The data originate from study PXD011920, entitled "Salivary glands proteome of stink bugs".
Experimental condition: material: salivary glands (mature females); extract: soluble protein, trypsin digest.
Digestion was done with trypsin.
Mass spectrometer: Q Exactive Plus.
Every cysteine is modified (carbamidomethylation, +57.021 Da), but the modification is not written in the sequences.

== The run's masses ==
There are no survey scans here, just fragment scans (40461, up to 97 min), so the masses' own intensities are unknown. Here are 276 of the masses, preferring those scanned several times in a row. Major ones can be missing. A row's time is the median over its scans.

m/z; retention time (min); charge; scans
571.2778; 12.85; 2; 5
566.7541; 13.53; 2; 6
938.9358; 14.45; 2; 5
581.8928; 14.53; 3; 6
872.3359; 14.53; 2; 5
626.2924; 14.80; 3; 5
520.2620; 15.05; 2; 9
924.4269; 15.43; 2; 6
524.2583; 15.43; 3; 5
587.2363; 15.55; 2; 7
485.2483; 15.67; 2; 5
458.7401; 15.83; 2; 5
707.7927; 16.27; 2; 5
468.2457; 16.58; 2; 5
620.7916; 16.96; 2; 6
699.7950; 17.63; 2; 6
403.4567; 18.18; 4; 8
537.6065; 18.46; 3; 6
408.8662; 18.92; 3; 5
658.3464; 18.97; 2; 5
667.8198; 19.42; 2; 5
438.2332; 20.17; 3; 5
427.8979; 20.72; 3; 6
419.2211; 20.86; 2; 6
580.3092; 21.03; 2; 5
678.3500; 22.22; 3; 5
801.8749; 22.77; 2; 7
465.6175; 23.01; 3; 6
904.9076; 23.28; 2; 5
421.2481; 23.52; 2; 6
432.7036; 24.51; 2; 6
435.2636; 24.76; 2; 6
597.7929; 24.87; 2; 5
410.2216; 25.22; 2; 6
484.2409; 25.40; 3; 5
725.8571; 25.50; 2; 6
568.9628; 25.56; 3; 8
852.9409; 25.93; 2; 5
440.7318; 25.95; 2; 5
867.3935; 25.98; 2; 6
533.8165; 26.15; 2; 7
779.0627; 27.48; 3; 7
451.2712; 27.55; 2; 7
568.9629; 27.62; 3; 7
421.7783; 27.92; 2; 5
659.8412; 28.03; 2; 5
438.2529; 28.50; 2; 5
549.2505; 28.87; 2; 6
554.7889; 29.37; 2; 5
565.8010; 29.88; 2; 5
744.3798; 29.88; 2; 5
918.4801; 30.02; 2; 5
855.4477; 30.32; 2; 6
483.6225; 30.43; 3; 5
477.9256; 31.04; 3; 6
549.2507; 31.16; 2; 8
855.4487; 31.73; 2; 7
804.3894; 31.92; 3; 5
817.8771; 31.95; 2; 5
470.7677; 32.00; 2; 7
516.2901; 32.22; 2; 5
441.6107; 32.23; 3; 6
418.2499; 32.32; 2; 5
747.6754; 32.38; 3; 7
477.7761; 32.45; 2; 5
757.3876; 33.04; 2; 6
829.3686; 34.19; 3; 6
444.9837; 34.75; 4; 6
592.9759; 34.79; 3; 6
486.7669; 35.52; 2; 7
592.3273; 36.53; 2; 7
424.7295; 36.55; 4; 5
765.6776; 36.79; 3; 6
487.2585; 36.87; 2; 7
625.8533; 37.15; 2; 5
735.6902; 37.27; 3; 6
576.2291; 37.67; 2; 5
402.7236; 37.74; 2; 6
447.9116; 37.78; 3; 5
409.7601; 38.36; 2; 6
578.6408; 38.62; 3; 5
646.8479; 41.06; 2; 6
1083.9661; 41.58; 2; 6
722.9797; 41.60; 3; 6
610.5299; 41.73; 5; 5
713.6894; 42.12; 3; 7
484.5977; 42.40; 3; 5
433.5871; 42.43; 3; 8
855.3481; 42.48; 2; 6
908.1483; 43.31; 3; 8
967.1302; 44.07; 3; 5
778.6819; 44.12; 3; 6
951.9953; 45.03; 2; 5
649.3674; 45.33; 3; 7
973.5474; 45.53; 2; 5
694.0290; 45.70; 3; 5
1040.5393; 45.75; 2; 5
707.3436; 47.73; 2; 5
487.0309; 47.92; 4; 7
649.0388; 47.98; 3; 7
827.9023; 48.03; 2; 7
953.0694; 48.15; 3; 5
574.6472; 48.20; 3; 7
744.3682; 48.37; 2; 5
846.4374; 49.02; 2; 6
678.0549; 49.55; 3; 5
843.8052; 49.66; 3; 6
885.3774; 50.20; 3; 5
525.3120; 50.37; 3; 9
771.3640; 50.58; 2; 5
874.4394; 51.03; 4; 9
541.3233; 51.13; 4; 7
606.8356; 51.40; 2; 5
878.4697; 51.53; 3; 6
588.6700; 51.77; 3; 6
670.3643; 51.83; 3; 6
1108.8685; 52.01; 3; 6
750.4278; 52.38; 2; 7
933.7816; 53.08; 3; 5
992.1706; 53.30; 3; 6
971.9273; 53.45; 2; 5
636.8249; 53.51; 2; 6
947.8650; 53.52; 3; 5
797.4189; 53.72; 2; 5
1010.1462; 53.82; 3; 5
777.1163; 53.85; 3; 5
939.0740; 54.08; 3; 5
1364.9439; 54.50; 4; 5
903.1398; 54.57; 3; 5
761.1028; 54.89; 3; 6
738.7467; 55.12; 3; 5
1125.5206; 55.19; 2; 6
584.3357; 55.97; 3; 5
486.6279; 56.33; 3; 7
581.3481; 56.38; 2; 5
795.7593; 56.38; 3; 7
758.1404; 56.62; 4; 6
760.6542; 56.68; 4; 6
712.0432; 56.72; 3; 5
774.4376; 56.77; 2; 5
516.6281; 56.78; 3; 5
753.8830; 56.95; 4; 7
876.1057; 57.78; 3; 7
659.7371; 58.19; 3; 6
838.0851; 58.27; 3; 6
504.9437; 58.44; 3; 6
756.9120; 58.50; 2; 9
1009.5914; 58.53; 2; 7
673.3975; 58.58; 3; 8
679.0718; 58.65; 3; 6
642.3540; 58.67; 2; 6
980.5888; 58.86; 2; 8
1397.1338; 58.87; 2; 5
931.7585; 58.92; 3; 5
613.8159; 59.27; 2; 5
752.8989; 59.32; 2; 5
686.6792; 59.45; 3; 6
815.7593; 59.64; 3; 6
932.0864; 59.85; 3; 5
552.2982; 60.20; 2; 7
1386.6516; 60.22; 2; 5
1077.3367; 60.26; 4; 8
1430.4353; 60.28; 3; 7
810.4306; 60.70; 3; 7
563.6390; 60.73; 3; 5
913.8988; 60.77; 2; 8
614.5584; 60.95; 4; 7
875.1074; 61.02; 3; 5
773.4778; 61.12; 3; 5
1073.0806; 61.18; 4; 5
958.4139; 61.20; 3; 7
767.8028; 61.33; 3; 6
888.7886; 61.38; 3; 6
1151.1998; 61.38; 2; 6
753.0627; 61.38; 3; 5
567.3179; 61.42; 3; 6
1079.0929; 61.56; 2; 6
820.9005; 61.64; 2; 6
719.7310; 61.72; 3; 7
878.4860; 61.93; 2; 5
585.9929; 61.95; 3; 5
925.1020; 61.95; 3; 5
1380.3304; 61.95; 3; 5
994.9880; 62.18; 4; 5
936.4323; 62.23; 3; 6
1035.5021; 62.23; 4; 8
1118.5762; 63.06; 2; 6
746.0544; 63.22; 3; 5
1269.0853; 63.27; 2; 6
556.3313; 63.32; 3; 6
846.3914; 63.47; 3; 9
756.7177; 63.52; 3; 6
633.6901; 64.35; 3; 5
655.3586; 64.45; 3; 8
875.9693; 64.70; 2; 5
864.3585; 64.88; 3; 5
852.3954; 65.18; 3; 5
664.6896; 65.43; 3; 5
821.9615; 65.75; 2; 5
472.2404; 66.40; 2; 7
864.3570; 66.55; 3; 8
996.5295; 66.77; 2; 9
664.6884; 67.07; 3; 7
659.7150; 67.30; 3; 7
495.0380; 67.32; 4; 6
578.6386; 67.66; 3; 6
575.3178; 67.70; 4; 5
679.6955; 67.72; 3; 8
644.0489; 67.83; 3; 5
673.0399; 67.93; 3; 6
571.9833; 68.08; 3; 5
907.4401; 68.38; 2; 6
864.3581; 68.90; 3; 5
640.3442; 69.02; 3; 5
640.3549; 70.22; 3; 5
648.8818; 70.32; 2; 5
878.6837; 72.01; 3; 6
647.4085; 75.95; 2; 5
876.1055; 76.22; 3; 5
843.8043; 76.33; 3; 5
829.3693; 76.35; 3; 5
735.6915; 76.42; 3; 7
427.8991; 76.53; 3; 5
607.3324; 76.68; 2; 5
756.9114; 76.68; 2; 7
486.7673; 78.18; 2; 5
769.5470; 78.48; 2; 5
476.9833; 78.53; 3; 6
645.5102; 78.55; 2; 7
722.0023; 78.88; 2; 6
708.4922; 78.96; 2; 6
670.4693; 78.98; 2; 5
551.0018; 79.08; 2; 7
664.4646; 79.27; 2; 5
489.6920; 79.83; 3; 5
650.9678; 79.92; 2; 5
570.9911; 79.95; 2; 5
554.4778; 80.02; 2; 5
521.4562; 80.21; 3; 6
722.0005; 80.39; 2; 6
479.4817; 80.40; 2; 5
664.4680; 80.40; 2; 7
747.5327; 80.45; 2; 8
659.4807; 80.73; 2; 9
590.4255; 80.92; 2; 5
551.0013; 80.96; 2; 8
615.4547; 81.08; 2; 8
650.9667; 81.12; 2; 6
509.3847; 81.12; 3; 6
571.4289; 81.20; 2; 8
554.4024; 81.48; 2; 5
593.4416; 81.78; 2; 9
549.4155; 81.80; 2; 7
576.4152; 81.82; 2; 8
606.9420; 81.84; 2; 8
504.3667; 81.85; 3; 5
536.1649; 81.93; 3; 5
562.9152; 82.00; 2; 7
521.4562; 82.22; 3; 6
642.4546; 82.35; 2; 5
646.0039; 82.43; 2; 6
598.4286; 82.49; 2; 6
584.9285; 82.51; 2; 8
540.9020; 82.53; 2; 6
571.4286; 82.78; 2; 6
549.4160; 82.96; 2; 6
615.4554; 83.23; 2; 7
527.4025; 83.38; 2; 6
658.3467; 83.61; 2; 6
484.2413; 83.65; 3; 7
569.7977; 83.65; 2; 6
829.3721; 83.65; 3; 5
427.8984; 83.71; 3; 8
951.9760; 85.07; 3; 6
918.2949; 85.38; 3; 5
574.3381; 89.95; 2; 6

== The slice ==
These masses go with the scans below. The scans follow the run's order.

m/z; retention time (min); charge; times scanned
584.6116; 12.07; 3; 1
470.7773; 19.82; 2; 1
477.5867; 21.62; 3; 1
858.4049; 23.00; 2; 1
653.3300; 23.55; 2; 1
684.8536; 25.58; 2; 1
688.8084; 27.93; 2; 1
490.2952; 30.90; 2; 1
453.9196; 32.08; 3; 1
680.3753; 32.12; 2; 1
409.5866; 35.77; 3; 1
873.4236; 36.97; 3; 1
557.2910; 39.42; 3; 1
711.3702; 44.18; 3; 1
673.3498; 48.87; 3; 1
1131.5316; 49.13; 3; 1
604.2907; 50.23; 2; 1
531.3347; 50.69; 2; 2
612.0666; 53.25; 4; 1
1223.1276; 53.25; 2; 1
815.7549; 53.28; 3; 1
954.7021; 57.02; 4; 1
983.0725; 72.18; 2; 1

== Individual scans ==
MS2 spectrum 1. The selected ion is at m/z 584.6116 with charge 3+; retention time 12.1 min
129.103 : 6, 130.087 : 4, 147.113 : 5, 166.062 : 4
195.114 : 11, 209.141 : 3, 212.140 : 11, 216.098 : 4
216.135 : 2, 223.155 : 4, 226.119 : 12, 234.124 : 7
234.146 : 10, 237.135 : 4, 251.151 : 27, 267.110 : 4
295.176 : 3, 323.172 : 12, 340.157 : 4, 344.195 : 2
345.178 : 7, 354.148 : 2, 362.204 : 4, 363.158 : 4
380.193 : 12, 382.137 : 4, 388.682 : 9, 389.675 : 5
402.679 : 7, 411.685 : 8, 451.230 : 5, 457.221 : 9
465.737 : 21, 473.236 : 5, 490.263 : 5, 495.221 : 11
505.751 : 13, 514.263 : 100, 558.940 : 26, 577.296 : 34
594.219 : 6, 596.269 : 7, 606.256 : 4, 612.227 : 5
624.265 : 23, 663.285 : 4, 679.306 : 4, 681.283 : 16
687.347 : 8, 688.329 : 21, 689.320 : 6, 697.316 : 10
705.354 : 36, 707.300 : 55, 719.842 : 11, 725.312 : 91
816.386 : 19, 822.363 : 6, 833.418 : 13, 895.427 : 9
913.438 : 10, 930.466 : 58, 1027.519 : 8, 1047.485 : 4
Peaks accounted for: y1+ +K at 147.113 | y2+ +S at 234.146 | y3+ +Q at 362.204 | y4+ +Q at 490.263 | y5+ +S at 577.296 | y6+ +Q at 705.354 | y7+ +Q at 833.418 | y8+ +P at 930.466 | y8++ at 465.737 | y9+ +P at 1027.519 | y9++ at 514.263 | b2+ +LH at 251.151 | b3+ +E at 380.193 | b4+ +D at 495.221 | b5+ +E at 624.265 | b6+ +T at 725.312 | b6++ at 363.158 | b7+ +P at 822.363 | b7++ at 411.685 | b9+ +PQ at 1047.485 | y1-H2O+ at 129.103 | y1-NH3+ at 130.087 | y2-H2O+ at 216.135 | y3-H2O+ at 344.195 | y3-NH3+ at 345.178 | y4-NH3+ at 473.236 | y6-H2O+ at 687.347 | y6-NH3+ at 688.329 | y7-NH3+ at 816.386 | y8-NH3+ at 913.438 | y8-NH3++ at 457.221 | y9-NH3++ at 505.751 | b5-H2O+ at 606.256 | b6-H2O+ at 707.300 | b7-H2O++ at 402.679 | a2+ at 223.155 | a5+ at 596.269 | a6+ at 697.316 | int PP at 195.114 | int QS at 216.098 | int PQ at 226.119 | int HE at 267.110 | int PPQ at 323.172 | int HED at 382.137 | int PPQQ at 451.230
Sequence: LHEDETPPQQSQQSK - 0.99

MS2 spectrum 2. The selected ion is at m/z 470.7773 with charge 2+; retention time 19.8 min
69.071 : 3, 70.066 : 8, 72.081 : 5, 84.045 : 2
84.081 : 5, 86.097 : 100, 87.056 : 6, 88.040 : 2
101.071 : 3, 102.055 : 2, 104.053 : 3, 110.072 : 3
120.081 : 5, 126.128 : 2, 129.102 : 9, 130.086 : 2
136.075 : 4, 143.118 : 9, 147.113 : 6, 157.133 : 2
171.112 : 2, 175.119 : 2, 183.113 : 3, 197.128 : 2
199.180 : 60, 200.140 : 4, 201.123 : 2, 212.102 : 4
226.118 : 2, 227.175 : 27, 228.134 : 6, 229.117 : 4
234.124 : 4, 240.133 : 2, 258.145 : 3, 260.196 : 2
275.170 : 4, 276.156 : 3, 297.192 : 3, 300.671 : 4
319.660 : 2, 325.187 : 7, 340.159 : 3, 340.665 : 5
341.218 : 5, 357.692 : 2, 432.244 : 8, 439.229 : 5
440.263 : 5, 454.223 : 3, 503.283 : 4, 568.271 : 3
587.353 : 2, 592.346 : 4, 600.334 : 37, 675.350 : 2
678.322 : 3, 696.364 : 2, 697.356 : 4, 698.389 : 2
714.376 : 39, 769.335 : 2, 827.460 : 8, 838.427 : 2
Peaks accounted for: y1+ +K at 147.113 | y4+ +AVD at 432.244 | y5+ +A at 503.283 | y6+ +P at 600.334 | y6++ at 300.671 | y7+ +N at 714.376 | y7++ at 357.692 | y8+ +L at 827.460 | b2+ +IL at 227.175 | b3+ +N at 341.218 | y1-H2O+ at 129.102 | y1-NH3+ at 130.086 | y7-H2O+ at 696.364 | y7-NH3+ at 697.356 | a2+ at 199.180 | int AV-CO at 143.118 | int AV at 171.112 | int LN-CO at 200.140 | int NP at 212.102 | int LN at 228.134 | int PAA at 240.133 | int LNP at 325.187 | imm P at 70.066 | imm V at 72.081 | imm K-NH3 at 84.081 | imm L/I at 86.097 | imm N at 87.056 | imm D at 88.040
Sequence: ILNPAAVDK - 0.90

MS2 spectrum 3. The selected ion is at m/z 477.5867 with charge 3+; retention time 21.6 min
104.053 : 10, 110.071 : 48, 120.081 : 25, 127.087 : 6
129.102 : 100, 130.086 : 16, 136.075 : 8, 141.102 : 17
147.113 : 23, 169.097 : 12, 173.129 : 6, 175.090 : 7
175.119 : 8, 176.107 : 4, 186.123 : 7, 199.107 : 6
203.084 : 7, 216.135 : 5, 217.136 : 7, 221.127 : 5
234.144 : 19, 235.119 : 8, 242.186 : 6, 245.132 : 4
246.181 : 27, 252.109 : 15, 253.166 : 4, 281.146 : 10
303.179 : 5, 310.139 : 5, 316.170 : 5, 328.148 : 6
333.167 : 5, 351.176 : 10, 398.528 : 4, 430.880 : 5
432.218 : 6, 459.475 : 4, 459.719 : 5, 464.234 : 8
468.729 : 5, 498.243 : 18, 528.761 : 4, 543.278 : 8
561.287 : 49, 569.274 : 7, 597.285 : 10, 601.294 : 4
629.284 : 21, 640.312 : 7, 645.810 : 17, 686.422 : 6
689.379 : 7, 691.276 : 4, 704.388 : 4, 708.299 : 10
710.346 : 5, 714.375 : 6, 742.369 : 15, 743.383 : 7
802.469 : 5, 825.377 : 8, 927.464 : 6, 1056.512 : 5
Peaks accounted for: no assignments
Sequence: unknown

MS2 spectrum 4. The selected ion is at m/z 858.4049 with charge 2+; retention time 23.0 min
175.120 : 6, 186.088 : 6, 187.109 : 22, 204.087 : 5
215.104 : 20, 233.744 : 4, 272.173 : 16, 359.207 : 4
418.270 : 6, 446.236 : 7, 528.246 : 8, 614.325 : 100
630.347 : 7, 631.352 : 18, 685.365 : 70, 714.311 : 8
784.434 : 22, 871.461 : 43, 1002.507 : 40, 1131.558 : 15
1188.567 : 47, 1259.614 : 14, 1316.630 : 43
Peaks accounted for: y2+ +RP at 272.173 | y3+ +S at 359.207 | y4+ +S at 446.236 | y6+ +PA at 614.325 | y7+ +A at 685.365 | y8+ +V at 784.434 | y9+ +S at 871.461 | y10+ +M at 1002.507 | y11+ +E at 1131.558 | y12+ +G at 1188.567 | y13+ +A at 1259.614 | y14+ +G at 1316.630 | b2+ +DV at 215.104 | b6+ at 528.246 | b8+ +GE at 714.311 | a2+ at 187.109 | int GQ at 186.088
Sequence: DVGQGAGEMSVAPASSRP - 0.99

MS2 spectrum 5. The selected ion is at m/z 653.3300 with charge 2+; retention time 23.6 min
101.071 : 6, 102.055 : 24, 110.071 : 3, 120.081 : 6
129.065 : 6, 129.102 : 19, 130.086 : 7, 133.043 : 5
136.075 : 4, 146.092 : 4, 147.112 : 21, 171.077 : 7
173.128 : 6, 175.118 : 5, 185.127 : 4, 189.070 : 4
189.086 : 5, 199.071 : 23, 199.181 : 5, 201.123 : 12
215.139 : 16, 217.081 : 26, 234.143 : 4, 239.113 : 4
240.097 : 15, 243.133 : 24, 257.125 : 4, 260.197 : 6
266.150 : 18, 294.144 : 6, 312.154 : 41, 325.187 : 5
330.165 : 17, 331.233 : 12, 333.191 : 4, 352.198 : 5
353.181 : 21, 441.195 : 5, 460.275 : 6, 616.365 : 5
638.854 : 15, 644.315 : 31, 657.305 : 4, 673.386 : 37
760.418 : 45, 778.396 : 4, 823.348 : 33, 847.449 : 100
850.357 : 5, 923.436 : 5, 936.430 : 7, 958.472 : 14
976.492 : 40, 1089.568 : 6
Peaks accounted for: y1+ +K at 147.112 | y2+ +L at 260.197 | y3+ +A at 331.233 | y4+ +E at 460.275 | y6+ +GV at 616.365 | y7+ +G at 673.386 | y8+ +S at 760.418 | y9+ +S at 847.449 | y10+ +E at 976.492 | y11+ +L at 1089.568 | b2+ +ES at 217.081 | b3+ +L at 330.165 | y1-H2O+ at 129.102 | y1-NH3+ at 130.086 | y10-H2O+ at 958.472 | b2-H2O+ at 199.071 | b3-H2O+ at 312.154 | b4-H2O+ at 441.195 | a1+ at 102.055 | a2+ at 189.086 | int SL-CO at 173.128 | int AL at 185.127 | int SL at 201.123 | int LE-CO at 215.139 | int LE at 243.133
Sequence: ESLESSGGVEALK - 0.99

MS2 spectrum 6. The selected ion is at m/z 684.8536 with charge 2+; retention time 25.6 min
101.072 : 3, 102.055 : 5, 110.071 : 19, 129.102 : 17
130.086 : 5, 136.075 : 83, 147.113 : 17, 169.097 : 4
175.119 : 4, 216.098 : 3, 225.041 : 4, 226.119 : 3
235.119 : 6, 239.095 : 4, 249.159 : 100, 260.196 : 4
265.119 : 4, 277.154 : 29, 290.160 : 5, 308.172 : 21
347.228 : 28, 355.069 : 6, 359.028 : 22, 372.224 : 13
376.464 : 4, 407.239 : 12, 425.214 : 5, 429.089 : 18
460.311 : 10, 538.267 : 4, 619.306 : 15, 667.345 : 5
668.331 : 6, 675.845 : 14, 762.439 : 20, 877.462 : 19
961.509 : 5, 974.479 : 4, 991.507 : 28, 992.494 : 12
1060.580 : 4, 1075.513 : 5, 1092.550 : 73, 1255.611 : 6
Peaks accounted for: y1+ +K at 147.113 | y2+ +L at 260.196 | y3+ +S at 347.228 | y4+ +I at 460.311 | y7+ +SNT at 762.439 | y8+ +D at 877.462 | y9+ +N at 991.507 | y10+ +T at 1092.550 | y11+ +Y at 1255.611 | b2+ +LY at 277.154 | y1-H2O+ at 129.102 | y1-NH3+ at 130.086 | y9-NH3+ at 974.479 | y10-NH3+ at 1075.513 | y10-NH3++ at 538.267 | y11-H2O++ at 619.306 | a2+ at 249.159 | precursor-H2O++ at 675.845 | int TN at 216.098 | int YT at 265.119 | imm Y at 136.075
Sequence: LYTNDSNTISLK - 0.99

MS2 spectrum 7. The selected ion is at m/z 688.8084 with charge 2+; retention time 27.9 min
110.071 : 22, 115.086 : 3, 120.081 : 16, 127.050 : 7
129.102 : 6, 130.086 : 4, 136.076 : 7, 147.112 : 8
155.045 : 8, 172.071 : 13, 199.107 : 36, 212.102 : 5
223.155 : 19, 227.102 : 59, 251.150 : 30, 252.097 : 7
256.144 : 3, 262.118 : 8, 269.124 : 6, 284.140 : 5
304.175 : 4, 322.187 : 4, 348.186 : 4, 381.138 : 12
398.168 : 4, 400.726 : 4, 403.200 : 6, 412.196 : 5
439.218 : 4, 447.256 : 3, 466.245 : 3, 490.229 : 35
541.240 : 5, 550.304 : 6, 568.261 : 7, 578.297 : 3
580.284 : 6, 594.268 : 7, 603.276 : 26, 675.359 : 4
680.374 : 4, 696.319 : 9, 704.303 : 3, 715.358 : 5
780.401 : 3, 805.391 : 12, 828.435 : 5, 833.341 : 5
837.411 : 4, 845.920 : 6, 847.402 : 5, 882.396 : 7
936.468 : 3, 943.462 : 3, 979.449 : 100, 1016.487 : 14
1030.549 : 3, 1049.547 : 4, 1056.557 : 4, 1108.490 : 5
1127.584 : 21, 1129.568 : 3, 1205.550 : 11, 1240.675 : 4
Peaks accounted for: y1+ +K at 147.112 | y3+ +YE at 439.218 | y4+ +E at 568.261 | y5+ +Q at 696.319 | y6+ +W at 882.396 | y7+ +P at 979.449 | y7++ at 490.229 | y8+ +E at 1108.490 | y9+ +P at 1205.550 | y9++ at 603.276 | b2+ +GN at 172.071 | b3+ +P at 269.124 | b4+ +E at 398.168 | y1-H2O+ at 129.102 | y1-NH3+ at 130.086 | y9-H2O++ at 594.268 | b2-NH3+ at 155.045 | b3-NH3+ at 252.097 | b4-NH3+ at 381.138 | int PE-CO at 199.107 | int NP at 212.102 | int PE at 227.102 | int PW-CO at 256.144 | int PW at 284.140 | int PWQ at 412.196 | int EPWQ at 541.240 | int PWQEY at 704.303 | int PWQEYE at 833.341 | imm Y at 136.076
Sequence: GNPEPWQEYEK - 0.99

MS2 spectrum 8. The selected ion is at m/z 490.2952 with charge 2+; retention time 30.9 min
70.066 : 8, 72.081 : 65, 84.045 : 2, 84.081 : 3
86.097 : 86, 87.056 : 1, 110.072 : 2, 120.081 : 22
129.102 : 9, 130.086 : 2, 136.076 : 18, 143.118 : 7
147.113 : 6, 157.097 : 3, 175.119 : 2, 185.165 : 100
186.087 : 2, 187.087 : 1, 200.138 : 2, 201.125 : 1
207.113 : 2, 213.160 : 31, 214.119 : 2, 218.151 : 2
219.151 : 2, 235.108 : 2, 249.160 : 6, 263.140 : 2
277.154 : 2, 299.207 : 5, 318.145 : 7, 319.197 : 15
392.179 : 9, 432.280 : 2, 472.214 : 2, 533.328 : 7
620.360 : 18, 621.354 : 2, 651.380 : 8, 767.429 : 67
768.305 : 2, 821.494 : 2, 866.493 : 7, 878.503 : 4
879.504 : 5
Peaks accounted for: y1+ +K at 147.113 | y2+ +A at 218.151 | y3+ +T at 319.197 | y4+ +I at 432.280 | y5+ +T at 533.328 | y6+ +S at 620.360 | y7+ +F at 767.429 | y8+ +V at 866.493 | b2+ +LV at 213.160 | y1-H2O+ at 129.102 | y1-NH3+ at 130.086 | y2-H2O+ at 200.138 | y2-NH3+ at 201.125 | a2+ at 185.165 | int FS-CO at 207.113 | int FS at 235.108 | imm V at 72.081 | imm K-NH3 at 84.081 | imm L/I at 86.097 | imm F at 120.081
Sequence: LVFSTITAK - 0.99

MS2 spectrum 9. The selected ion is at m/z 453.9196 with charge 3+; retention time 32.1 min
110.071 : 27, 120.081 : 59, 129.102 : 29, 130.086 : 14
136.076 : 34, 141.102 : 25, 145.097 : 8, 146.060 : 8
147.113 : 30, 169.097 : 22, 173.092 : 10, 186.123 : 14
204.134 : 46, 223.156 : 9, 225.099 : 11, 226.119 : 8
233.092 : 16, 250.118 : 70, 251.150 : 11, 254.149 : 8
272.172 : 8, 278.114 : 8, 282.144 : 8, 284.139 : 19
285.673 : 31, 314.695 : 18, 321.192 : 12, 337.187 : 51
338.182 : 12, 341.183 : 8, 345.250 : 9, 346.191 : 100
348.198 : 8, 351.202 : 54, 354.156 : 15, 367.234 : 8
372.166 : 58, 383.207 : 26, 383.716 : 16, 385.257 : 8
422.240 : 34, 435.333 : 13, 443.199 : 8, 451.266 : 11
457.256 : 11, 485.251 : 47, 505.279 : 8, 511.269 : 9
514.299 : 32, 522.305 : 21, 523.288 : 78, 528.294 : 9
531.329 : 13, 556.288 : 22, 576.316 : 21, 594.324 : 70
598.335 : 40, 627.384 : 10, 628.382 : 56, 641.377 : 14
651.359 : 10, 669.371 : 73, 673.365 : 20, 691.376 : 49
Peaks accounted for: y1+ +K at 147.113 | y2+ +G at 204.134 | y3+ +F at 351.202 | y4+ +A at 422.240 | y5+ +T at 523.288 | y6+ +A at 594.324 | y7+ +P at 691.376 | y7++ at 346.191 | b3+ +FSH at 372.166 | b4+ +I at 485.251 | b5+ +L at 598.335 | b6+ +A at 669.371 | b7++ +P at 383.716 | b10++ +ATA at 505.279 | y1-H2O+ at 129.102 | y1-NH3+ at 130.086 | y2-H2O+ at 186.123 | y6-H2O+ at 576.316 | y7-H2O+ at 673.365 | y7-H2O++ at 337.187 | b3-H2O+ at 354.156 | b6-H2O+ at 651.359 | a4+ at 457.256 | a6+ at 641.377 | int AP-CO at 141.102 | int AT-CO at 145.097 | int AP at 169.097 | int AT at 173.092 | int HI-CO at 223.156 | int SH at 225.099 | int HI at 251.150 | int SHI at 338.182 | int APAT at 341.183 | int SHIL at 451.266 | imm H at 110.071 | imm F at 120.081
Sequence: FSHILAPATAFGK - 0.99

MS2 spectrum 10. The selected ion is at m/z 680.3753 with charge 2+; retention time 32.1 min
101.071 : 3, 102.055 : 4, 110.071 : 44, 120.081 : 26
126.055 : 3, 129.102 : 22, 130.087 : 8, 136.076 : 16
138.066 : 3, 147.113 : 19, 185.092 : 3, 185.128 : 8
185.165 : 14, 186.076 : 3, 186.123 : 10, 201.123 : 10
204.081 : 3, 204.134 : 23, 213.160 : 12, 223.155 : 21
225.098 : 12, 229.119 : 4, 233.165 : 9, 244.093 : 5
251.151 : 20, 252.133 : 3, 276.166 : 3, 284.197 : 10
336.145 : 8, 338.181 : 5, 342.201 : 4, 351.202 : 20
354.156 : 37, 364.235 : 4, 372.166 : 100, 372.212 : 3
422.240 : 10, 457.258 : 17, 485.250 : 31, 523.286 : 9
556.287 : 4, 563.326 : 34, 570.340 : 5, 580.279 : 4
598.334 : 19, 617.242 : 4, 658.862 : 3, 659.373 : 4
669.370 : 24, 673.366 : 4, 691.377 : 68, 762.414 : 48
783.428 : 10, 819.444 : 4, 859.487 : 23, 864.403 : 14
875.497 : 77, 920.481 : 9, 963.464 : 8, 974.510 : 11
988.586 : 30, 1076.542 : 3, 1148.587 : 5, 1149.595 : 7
Same neutral mass as scan 9, at another charge and at about the same time. Recurring here: that scan's b5+, b6+, y1+, y2+, y3+, y4+, y5+ and y7+.
Peaks accounted for: y1+ +K at 147.113 | y2+ +G at 204.134 | y3+ +F at 351.202 | y4+ +A at 422.240 | y5+ +T at 523.286 | y7+ +PA at 691.377 | y8+ +A at 762.414 | y9+ +L at 875.497 | y10+ +I at 988.586 | y11++ +H at 563.326 | b3+ +FSH at 372.166 | b4+ +I at 485.250 | b5+ +L at 598.334 | b6+ +A at 669.370 | y1-H2O+ at 129.102 | y1-NH3+ at 130.087 | y2-H2O+ at 186.123 | y7-H2O+ at 673.366 | b3-H2O+ at 354.156 | b8-H2O+ at 819.444 | a4+ at 457.258 | a5+ at 570.340 | int LA at 185.128 | int HI-CO at 223.155 | int SH at 225.098 | int HI at 251.151 | int SHI at 338.181 | int HIL at 364.235 | imm H at 110.071 | imm F at 120.081
Sequence: FSHILAPATAFGK - 0.99

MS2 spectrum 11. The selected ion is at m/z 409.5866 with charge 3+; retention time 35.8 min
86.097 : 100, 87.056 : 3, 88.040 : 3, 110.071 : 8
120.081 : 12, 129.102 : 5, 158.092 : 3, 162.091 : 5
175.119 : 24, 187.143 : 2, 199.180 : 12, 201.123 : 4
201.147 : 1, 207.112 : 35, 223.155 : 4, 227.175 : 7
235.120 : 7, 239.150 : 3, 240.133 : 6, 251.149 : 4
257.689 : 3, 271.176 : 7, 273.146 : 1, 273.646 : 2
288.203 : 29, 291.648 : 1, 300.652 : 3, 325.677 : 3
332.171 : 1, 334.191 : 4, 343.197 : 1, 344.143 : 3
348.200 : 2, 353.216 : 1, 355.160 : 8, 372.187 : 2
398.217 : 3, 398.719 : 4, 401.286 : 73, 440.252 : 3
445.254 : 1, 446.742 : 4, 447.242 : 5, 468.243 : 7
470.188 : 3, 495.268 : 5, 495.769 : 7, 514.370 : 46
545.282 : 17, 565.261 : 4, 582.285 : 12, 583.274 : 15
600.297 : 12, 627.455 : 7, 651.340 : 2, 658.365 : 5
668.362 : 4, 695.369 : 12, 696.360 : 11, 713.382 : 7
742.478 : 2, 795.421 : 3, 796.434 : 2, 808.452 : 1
Peaks accounted for: y1+ +R at 175.119 | y2+ +I at 288.203 | y3+ +I at 401.286 | y3++ at 201.147 | y4+ +L at 514.370 | y4++ at 257.689 | y5+ +I at 627.455 | y6+ +D at 742.478 | b3+ +QKD at 372.187 | b5+ +ID at 600.297 | b5++ at 300.652 | b6+ +I at 713.382 | y1-NH3+ at 158.092 | y2-NH3+ at 271.176 | b2-H2O+ at 239.150 | b2-NH3+ at 240.133 | b2-H2O++ at 120.081 | b3-NH3+ at 355.160 | b4-NH3+ at 468.243 | b5-H2O+ at 582.285 | b5-NH3+ at 583.274 | b5-H2O++ at 291.648 | b6-H2O+ at 695.369 | b6-NH3+ at 696.360 | b7-H2O+ at 808.452 | int IL-CO at 199.180 | int IL at 227.175 | int DID at 344.143 | imm L/I at 86.097 | imm D at 88.040
Sequence: QKDIDILIIR - 0.99

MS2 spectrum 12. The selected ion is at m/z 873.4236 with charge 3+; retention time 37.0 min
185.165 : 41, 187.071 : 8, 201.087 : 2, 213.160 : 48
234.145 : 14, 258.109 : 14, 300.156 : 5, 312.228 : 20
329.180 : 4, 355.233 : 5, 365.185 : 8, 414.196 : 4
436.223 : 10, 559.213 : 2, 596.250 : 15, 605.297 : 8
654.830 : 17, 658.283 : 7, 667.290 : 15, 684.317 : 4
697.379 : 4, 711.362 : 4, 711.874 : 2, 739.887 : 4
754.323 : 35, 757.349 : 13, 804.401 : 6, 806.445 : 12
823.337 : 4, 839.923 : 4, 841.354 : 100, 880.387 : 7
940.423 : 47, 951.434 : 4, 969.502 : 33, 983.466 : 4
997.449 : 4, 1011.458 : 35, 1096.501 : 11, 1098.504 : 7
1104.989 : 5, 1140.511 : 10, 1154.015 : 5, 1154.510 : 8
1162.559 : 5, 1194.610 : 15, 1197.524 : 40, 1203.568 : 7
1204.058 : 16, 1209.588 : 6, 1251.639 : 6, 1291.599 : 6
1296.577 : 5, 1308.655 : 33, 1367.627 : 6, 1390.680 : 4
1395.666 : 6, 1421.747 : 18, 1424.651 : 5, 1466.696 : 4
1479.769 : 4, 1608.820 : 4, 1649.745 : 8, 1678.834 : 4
Peaks accounted for: y2+ +SK at 234.145 | y3+ +M at 365.185 | y4+ +A at 436.223 | y5+ +C at 596.250 | y6+ +A at 667.290 | y7+ +S at 754.323 | y8+ +S at 841.354 | y9+ +V at 940.423 | y10+ +A at 1011.458 | y11+ +E at 1140.511 | y12+ +G at 1197.524 | y13+ +V at 1296.577 | b13+ at 1421.747 | b14++ +G at 739.887 | b15++ +E at 804.401 | b16+ +A at 1678.834 | b16++ at 839.923 | y8-H2O+ at 823.337 | int IV-CO at 185.165 | int GE at 187.071 | int EA at 201.087 | int IV at 213.160 | int GEA at 258.109 | int EAV at 300.156 | int IVV at 312.228 | int EEHY at 559.213
Sequence: IIVVEEHYPQGGVGEAVSSACAMSK - 0.90; else IVIVEEHYPQGGVGEAVSSACAMSK - 0.05
The peaks leave doubt about the order of one residue pair.

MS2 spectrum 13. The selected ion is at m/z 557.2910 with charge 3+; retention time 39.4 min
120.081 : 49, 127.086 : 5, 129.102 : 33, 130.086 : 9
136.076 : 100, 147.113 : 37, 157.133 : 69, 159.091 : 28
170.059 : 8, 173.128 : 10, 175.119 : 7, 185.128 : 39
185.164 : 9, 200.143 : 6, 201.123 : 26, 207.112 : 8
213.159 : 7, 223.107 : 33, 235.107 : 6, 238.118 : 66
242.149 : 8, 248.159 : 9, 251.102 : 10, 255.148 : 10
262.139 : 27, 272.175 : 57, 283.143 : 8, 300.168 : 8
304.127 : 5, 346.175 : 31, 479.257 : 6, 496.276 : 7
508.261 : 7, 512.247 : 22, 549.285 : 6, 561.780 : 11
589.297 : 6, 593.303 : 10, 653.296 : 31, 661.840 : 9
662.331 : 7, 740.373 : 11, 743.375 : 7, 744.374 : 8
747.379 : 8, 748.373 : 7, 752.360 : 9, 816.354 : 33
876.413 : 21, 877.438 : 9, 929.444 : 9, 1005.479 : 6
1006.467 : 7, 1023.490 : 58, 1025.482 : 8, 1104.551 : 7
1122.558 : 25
Peaks accounted for: y1+ +K at 147.113 | y2+ +T at 248.159 | y4+ +TF at 496.276 | y6+ +NH at 747.379 | y7+ +E at 876.413 | y8+ +F at 1023.490 | y8++ at 512.247 | y9+ +V at 1122.558 | y9++ at 561.780 | y11++ +SL at 661.840 | y12++ +Y at 743.375 | b2+ +LA at 185.128 | y1-H2O+ at 129.102 | y1-NH3+ at 130.086 | y8-H2O+ at 1005.479 | y8-NH3+ at 1006.467 | y9-H2O+ at 1104.551 | a2+ at 157.133 | int SL-CO at 173.128 | int LV-CO at 185.164 | int SL at 201.123 | int AY-CO at 207.112 | int LV at 213.159 | int YS-CO at 223.107 | int AY at 235.107 | int YS at 251.102 | imm F at 120.081 | imm Y at 136.076
Sequence: LAYSLVFENHTFTK - 0.99

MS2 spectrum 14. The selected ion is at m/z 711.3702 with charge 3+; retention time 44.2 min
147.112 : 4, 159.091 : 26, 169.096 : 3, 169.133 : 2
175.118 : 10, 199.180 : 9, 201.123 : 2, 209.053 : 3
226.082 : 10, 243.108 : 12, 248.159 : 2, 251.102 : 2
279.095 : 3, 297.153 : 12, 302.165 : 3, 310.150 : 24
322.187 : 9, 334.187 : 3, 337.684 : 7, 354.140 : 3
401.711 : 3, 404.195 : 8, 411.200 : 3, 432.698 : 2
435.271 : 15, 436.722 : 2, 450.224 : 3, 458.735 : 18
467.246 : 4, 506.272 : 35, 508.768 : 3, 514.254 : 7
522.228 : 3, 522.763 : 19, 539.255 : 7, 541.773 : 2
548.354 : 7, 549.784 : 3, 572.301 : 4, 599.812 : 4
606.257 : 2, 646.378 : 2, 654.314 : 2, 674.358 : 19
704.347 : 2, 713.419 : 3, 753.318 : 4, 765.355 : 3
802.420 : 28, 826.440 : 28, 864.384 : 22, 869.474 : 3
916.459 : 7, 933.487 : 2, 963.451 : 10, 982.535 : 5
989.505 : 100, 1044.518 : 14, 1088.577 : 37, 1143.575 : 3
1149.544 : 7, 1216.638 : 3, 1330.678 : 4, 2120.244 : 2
Peaks accounted for: no assignments
Sequence: no confident match

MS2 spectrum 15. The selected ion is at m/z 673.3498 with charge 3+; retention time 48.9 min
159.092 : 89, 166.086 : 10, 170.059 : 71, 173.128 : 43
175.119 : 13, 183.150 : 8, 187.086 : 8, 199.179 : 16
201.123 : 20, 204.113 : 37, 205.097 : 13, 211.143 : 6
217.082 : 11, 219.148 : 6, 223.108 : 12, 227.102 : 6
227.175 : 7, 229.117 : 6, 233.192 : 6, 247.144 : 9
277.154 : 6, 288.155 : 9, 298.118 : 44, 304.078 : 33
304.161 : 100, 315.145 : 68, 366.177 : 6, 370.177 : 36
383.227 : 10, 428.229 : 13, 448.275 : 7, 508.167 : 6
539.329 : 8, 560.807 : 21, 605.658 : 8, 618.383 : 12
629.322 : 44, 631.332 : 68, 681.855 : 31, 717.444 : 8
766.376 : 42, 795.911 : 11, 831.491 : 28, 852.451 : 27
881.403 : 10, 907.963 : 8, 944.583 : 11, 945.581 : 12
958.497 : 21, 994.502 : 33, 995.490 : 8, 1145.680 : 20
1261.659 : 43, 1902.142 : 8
Peaks accounted for: y1+ +R at 175.119 | y2+ +E at 304.161 | y5+ +PLD at 629.322 | y6+ +H at 766.376 | y7+ +D at 881.403 | y8+ +L at 994.502 | y11+ +PGI at 1261.659 | y11++ at 631.332 | y12++ +T at 681.855 | y14++ +ID at 795.911 | y15++ +L at 852.451 | b2+ +WQ at 315.145 | b3+ +L at 428.229 | y16-NH3++ at 907.963 | b2-NH3+ at 298.118 | int PL-CO at 183.150 | int LI-CO at 199.179 | int PL at 211.143 | int DT at 217.082 | int LI at 227.175 | int ID at 229.117 | int LDH at 366.177 | imm W at 159.092
Sequence: WQLIDTPGILDHPLDER - 0.99
Probably co-isolated: SLSLINVGLTSLK, 2+, precursor 672.91. Ions: b2+ at 201.123 | b3+ at 288.155 | y4+ at 448.275 | y6+ at 618.383 | y8+ at 831.491 | y9+ at 944.583

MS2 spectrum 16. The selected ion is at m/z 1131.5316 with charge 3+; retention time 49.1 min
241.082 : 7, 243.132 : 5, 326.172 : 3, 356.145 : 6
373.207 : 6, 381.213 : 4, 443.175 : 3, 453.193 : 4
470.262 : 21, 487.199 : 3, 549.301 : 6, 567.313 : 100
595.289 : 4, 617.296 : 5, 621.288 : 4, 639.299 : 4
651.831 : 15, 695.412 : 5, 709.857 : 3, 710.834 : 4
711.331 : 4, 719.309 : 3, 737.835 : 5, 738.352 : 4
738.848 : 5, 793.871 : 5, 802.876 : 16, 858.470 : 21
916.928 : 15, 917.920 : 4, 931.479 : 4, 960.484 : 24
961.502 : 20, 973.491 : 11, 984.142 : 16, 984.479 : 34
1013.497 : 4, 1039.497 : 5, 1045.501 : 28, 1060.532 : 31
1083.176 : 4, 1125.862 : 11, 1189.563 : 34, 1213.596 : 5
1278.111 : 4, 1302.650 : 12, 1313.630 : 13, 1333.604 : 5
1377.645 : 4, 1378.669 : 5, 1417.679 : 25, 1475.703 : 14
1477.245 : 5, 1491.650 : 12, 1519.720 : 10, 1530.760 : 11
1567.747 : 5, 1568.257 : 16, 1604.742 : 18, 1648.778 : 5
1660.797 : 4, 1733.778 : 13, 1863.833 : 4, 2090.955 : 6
Peaks accounted for: y3+ +PEK at 373.207 | y4+ +P at 470.262 | y5+ +P at 567.313 | y6+ +K at 695.412 | y7+ +Y at 858.470 | y8+ +D at 973.491 | y9+ +S at 1060.532 | y10+ +E at 1189.563 | y10++ at 595.289 | y11+ +I at 1302.650 | y11++ at 651.831 | y12+ +D at 1417.679 | y13+ +L at 1530.760 | y24++ at 1377.645 | y26++ +PV at 1475.703 | y28++ +PS at 1567.747 | y28+++ at 1045.501 | b3+ +[Acetyl]-SEP at 356.145 | b4+ +S at 443.175 | b6+ +PV at 639.299 | b19+ at 2090.955 | y5-H2O+ at 549.301 | b2-H2O+ at 241.082 | b6-H2O+ at 621.288 | precursor-NH3+++ at 1125.862 | int LE at 243.132 | int PVE at 326.172 | int PSPV at 381.213 | y28++ isotope at 1568.257
Sequence: [Acetyl]-SEPSPVETEHLDAALEDLDIESDYKPPPEK - 0.99

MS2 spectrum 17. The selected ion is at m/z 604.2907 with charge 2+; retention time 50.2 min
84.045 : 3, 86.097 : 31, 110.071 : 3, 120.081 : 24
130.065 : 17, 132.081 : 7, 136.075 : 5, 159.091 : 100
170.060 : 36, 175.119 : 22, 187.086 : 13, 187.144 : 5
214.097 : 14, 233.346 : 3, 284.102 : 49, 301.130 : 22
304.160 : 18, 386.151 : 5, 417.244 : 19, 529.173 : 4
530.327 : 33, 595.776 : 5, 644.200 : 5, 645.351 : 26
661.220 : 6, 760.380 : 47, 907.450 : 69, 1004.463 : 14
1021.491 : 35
Peaks accounted for: y1+ +R at 175.119 | y2+ +E at 304.160 | y3+ +L at 417.244 | y4+ +L at 530.327 | y5+ +D at 645.351 | y6+ +D at 760.380 | y7+ +F at 907.450 | y8+ +N at 1021.491 | b2+ +WN at 301.130 | y8-NH3+ at 1004.463 | b2-NH3+ at 284.102 | b5-NH3+ at 661.220 | precursor-NH3++ at 595.776 | imm E-H2O at 84.045 | imm L/I at 86.097 | imm F at 120.081 | imm W at 159.091
Sequence: WNFDDLLER - 0.99

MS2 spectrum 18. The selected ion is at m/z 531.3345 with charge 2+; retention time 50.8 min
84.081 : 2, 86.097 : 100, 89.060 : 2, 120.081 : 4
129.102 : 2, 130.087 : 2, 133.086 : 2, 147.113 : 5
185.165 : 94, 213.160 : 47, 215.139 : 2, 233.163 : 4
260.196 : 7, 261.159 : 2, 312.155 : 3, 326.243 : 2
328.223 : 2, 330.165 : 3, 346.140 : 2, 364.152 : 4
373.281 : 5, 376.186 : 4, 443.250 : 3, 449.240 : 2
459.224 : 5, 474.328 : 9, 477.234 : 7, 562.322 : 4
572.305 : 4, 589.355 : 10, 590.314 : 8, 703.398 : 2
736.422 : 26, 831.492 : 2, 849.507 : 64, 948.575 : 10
Peaks accounted for: y1+ +K at 147.113 | y2+ +L at 260.196 | y3+ +L at 373.281 | y4+ +T at 474.328 | y5+ +D at 589.355 | y6+ +F at 736.422 | y7+ +L at 849.507 | y8+ +V at 948.575 | b2+ +IV at 213.160 | b3+ +L at 326.243 | y1-H2O+ at 129.102 | y1-NH3+ at 130.087 | y7-H2O+ at 831.492 | a2+ at 185.165 | int TL at 215.139 | int LF-CO at 233.163 | int LF at 261.159 | int DTL-H2O at 312.155 | int TLL at 328.223 | int DTL at 330.165 | int FDT-H2O at 346.140 | int FDT at 364.152 | int LFD at 376.186 | int DTLL at 443.250 | int LFDT at 477.234 | imm K-NH3 at 84.081 | imm L/I at 86.097 | imm F at 120.081
Sequence: IVLFDTLLK - 0.99

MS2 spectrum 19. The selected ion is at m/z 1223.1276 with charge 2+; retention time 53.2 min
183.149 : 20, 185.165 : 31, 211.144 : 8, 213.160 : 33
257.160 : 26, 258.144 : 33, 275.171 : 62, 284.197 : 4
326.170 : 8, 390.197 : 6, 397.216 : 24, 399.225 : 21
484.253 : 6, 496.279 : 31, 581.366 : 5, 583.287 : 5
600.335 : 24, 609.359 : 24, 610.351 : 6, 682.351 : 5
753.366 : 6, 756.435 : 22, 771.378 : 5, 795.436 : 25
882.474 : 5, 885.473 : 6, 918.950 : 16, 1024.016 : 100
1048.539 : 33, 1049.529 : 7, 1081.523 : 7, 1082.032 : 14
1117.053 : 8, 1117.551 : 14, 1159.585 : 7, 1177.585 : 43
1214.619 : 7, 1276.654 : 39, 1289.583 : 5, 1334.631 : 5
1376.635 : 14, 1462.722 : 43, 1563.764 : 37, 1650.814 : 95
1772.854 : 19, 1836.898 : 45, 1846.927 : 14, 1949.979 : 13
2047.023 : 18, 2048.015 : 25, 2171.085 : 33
Peaks accounted for: y2+ +QK at 275.171 | y3+ +D at 390.197 | y5+ +PI at 600.335 | y6+ +R at 756.435 | y7+ +E at 885.473 | y8+ +Y at 1048.539 | y9+ +E at 1177.585 | y10+ +V at 1276.654 | y11+ +W at 1462.722 | y12+ +T at 1563.764 | y13+ +S at 1650.814 | y14+ +W at 1836.898 | y14++ at 918.950 | y15+ +I at 1949.979 | y16+ +P at 2047.023 | y16++ at 1024.016 | y17++ +D at 1081.523 | y18++ +A at 1117.053 | b2+ +VI at 213.160 | b3+ +A at 284.197 | b4+ +D at 399.225 | b5+ +P at 496.279 | b6+ +I at 609.359 | b7+ +W at 795.436 | b8+ +S at 882.474 | b18+ at 2171.085 | y2-H2O+ at 257.160 | y2-NH3+ at 258.144 | y9-H2O+ at 1159.585 | a2+ at 185.165 | a6+ at 581.366 | precursor-NH3++ at 1214.619 | int PI-CO at 183.149 | int PI at 211.144 | int DPI at 326.170 | int PIWS at 484.253 | int PIWSTW at 771.378 | y17++ isotope at 1082.032 | y18++ isotope at 1117.551 | y16+ isotope at 2048.015
Sequence: VIADPIWSTWVEYERPIDQK - 0.99

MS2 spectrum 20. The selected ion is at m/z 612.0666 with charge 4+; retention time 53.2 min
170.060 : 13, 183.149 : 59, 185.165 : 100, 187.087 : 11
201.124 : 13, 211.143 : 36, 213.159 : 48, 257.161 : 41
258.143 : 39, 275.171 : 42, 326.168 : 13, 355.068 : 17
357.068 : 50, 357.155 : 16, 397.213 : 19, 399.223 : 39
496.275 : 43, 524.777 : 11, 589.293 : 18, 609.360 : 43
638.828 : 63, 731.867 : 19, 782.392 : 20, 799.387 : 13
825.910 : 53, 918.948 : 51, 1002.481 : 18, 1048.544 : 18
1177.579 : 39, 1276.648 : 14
The same neutral mass as scan 19, at another charge and at about the same time. Recurring here: scan 19's b4+, b5+, b6+, y2+, y8+, y9+, y10+ and y14++.
Peaks accounted for: y2+ +QK at 275.171 | y8+ at 1048.544 | y8++ at 524.777 | y9+ +E at 1177.579 | y9++ at 589.293 | y10+ +V at 1276.648 | y10++ at 638.828 | y11++ +W at 731.867 | y12++ +T at 782.392 | y13++ +S at 825.910 | y14++ +W at 918.948 | b2+ +VI at 213.159 | b4+ +AD at 399.223 | b5+ +P at 496.275 | b6+ +I at 609.360 | y2-H2O+ at 257.161 | y2-NH3+ at 258.143 | y3-NH3++ at 187.087 | a2+ at 185.165 | int PI-CO at 183.149 | int PI at 211.143 | int DPI at 326.168
Sequence: VIADPIWSTWVEYERPIDQK - 0.99

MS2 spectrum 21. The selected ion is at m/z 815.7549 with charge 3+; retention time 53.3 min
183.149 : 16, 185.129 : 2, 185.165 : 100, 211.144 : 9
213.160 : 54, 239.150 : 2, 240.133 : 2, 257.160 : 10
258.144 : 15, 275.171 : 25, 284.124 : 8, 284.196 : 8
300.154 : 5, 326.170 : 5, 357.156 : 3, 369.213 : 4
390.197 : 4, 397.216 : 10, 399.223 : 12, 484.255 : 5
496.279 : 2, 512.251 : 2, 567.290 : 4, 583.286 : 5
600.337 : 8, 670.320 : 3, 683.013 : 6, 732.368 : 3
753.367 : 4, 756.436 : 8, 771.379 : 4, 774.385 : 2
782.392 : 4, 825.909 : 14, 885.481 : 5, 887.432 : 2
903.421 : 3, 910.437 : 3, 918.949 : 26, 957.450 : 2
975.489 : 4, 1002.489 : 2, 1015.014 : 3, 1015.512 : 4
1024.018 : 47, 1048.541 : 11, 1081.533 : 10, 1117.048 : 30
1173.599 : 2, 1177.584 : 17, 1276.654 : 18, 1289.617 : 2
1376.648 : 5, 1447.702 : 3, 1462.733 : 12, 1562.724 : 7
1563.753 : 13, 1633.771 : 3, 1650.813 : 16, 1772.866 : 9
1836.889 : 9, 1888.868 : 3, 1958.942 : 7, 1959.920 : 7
The same neutral mass as scan 19, at another charge and at about the same time. The peaks in common include that scan's y10+, y11+, y13+, y14+, y14++, y16++, y17++ and y18++.
Peaks accounted for: y2+ +QK at 275.171 | y3+ +D at 390.197 | y5+ +PI at 600.337 | y6+ +R at 756.436 | y7+ +E at 885.481 | y8+ +Y at 1048.541 | y9+ +E at 1177.584 | y10+ +V at 1276.654 | y11+ +W at 1462.733 | y12++ +T at 782.392 | y13+ +S at 1650.813 | y13++ at 825.909 | y14+ +W at 1836.889 | y14++ at 918.949 | y15++ +I at 975.489 | y16++ +P at 1024.018 | y17++ +D at 1081.533 | y18++ +A at 1117.048 | y19++ +I at 1173.599 | b2+ +VI at 213.160 | b3+ +A at 284.196 | b4+ +D at 399.223 | b5+ +P at 496.279 | y2-H2O+ at 257.160 | y2-NH3+ at 258.144 | y13-NH3+ at 1633.771 | y14-NH3++ at 910.437 | y16-H2O++ at 1015.014 | y16-NH3++ at 1015.512 | a2+ at 185.165 | int PI-CO at 183.149 | int IA at 185.129 | int PI at 211.144 | int ADP at 284.124 | int IAD at 300.154 | int DPI at 326.170 | int PIWS at 484.255 | int DPIW at 512.251 | int PIWSTW at 771.379
Sequence: VIADPIWSTWVEYERPIDQK - 0.99

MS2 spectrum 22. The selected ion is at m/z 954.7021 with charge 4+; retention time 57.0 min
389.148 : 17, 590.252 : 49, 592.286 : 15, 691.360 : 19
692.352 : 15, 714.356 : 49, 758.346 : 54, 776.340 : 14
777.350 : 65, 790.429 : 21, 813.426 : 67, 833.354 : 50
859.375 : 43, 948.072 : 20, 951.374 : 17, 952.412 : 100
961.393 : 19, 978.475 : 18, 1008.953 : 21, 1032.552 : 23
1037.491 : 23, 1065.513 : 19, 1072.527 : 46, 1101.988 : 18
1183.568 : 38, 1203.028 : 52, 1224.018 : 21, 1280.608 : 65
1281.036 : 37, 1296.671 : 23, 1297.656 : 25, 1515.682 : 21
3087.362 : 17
Peaks accounted for: no assignments
Sequence: no reliable match

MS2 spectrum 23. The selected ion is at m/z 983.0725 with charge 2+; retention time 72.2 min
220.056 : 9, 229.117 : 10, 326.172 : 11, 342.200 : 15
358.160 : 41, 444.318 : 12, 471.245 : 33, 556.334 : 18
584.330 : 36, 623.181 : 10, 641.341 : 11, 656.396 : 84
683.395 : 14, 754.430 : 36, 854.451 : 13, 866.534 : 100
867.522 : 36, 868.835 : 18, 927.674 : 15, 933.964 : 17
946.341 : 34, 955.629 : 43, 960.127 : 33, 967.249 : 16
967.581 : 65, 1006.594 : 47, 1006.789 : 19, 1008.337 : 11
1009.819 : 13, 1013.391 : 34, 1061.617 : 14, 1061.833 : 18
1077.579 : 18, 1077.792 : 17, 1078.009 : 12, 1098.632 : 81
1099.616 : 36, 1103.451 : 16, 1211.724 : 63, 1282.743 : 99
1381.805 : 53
Peaks accounted for: y4+ at 444.318 | y6+ +PD at 656.396 | y8+ +PI at 866.534 | y9+ +T at 967.581 | y10+ +M at 1098.632 | y11+ +L at 1211.724 | y12+ +A at 1282.743 | y13+ +V at 1381.805 | b3+ +LED at 358.160 | b4+ +L at 471.245 | b5+ +L at 584.330 | b6+ +V at 683.395 | b7+ +A at 754.430 | b8+ +L at 867.522 | b10+ +MT at 1099.616 | a5+ at 556.334 | int DL at 229.117 | int IPD at 326.172 | int DLL at 342.200
Sequence: LEDLLVALMTPIPDLLAK - 0.99

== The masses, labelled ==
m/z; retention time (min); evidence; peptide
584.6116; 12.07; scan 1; LHEDETPPQQSQQSK
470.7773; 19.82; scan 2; ILNPAAVDK
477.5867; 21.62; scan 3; unlabelled
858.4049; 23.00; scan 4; DVGQGAGEMSVAPASSRP
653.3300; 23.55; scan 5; ESLESSGGVEALK
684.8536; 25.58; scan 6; LYTNDSNTISLK
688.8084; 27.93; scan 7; GNPEPWQEYEK
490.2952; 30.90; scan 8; LVFSTITAK
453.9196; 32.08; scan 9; FSHILAPATAFGK
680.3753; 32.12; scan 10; FSHILAPATAFGK
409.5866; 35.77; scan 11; QKDIDILIIR
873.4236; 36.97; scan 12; IIVVEEHYPQGGVGEAVSSACAMSK
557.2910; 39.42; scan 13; LAYSLVFENHTFTK
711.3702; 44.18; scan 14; unlabelled
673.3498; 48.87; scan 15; WQLIDTPGILDHPLDER
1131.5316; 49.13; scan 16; [Acetyl]-SEPSPVETEHLDAALEDLDIESDYKPPPEK
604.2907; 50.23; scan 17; WNFDDLLER
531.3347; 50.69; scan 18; IVLFDTLLK
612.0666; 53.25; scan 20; VIADPIWSTWVEYERPIDQK
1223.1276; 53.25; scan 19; VIADPIWSTWVEYERPIDQK
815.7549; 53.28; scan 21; VIADPIWSTWVEYERPIDQK
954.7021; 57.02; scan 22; unlabelled
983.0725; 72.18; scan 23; LEDLLVALMTPIPDLLAK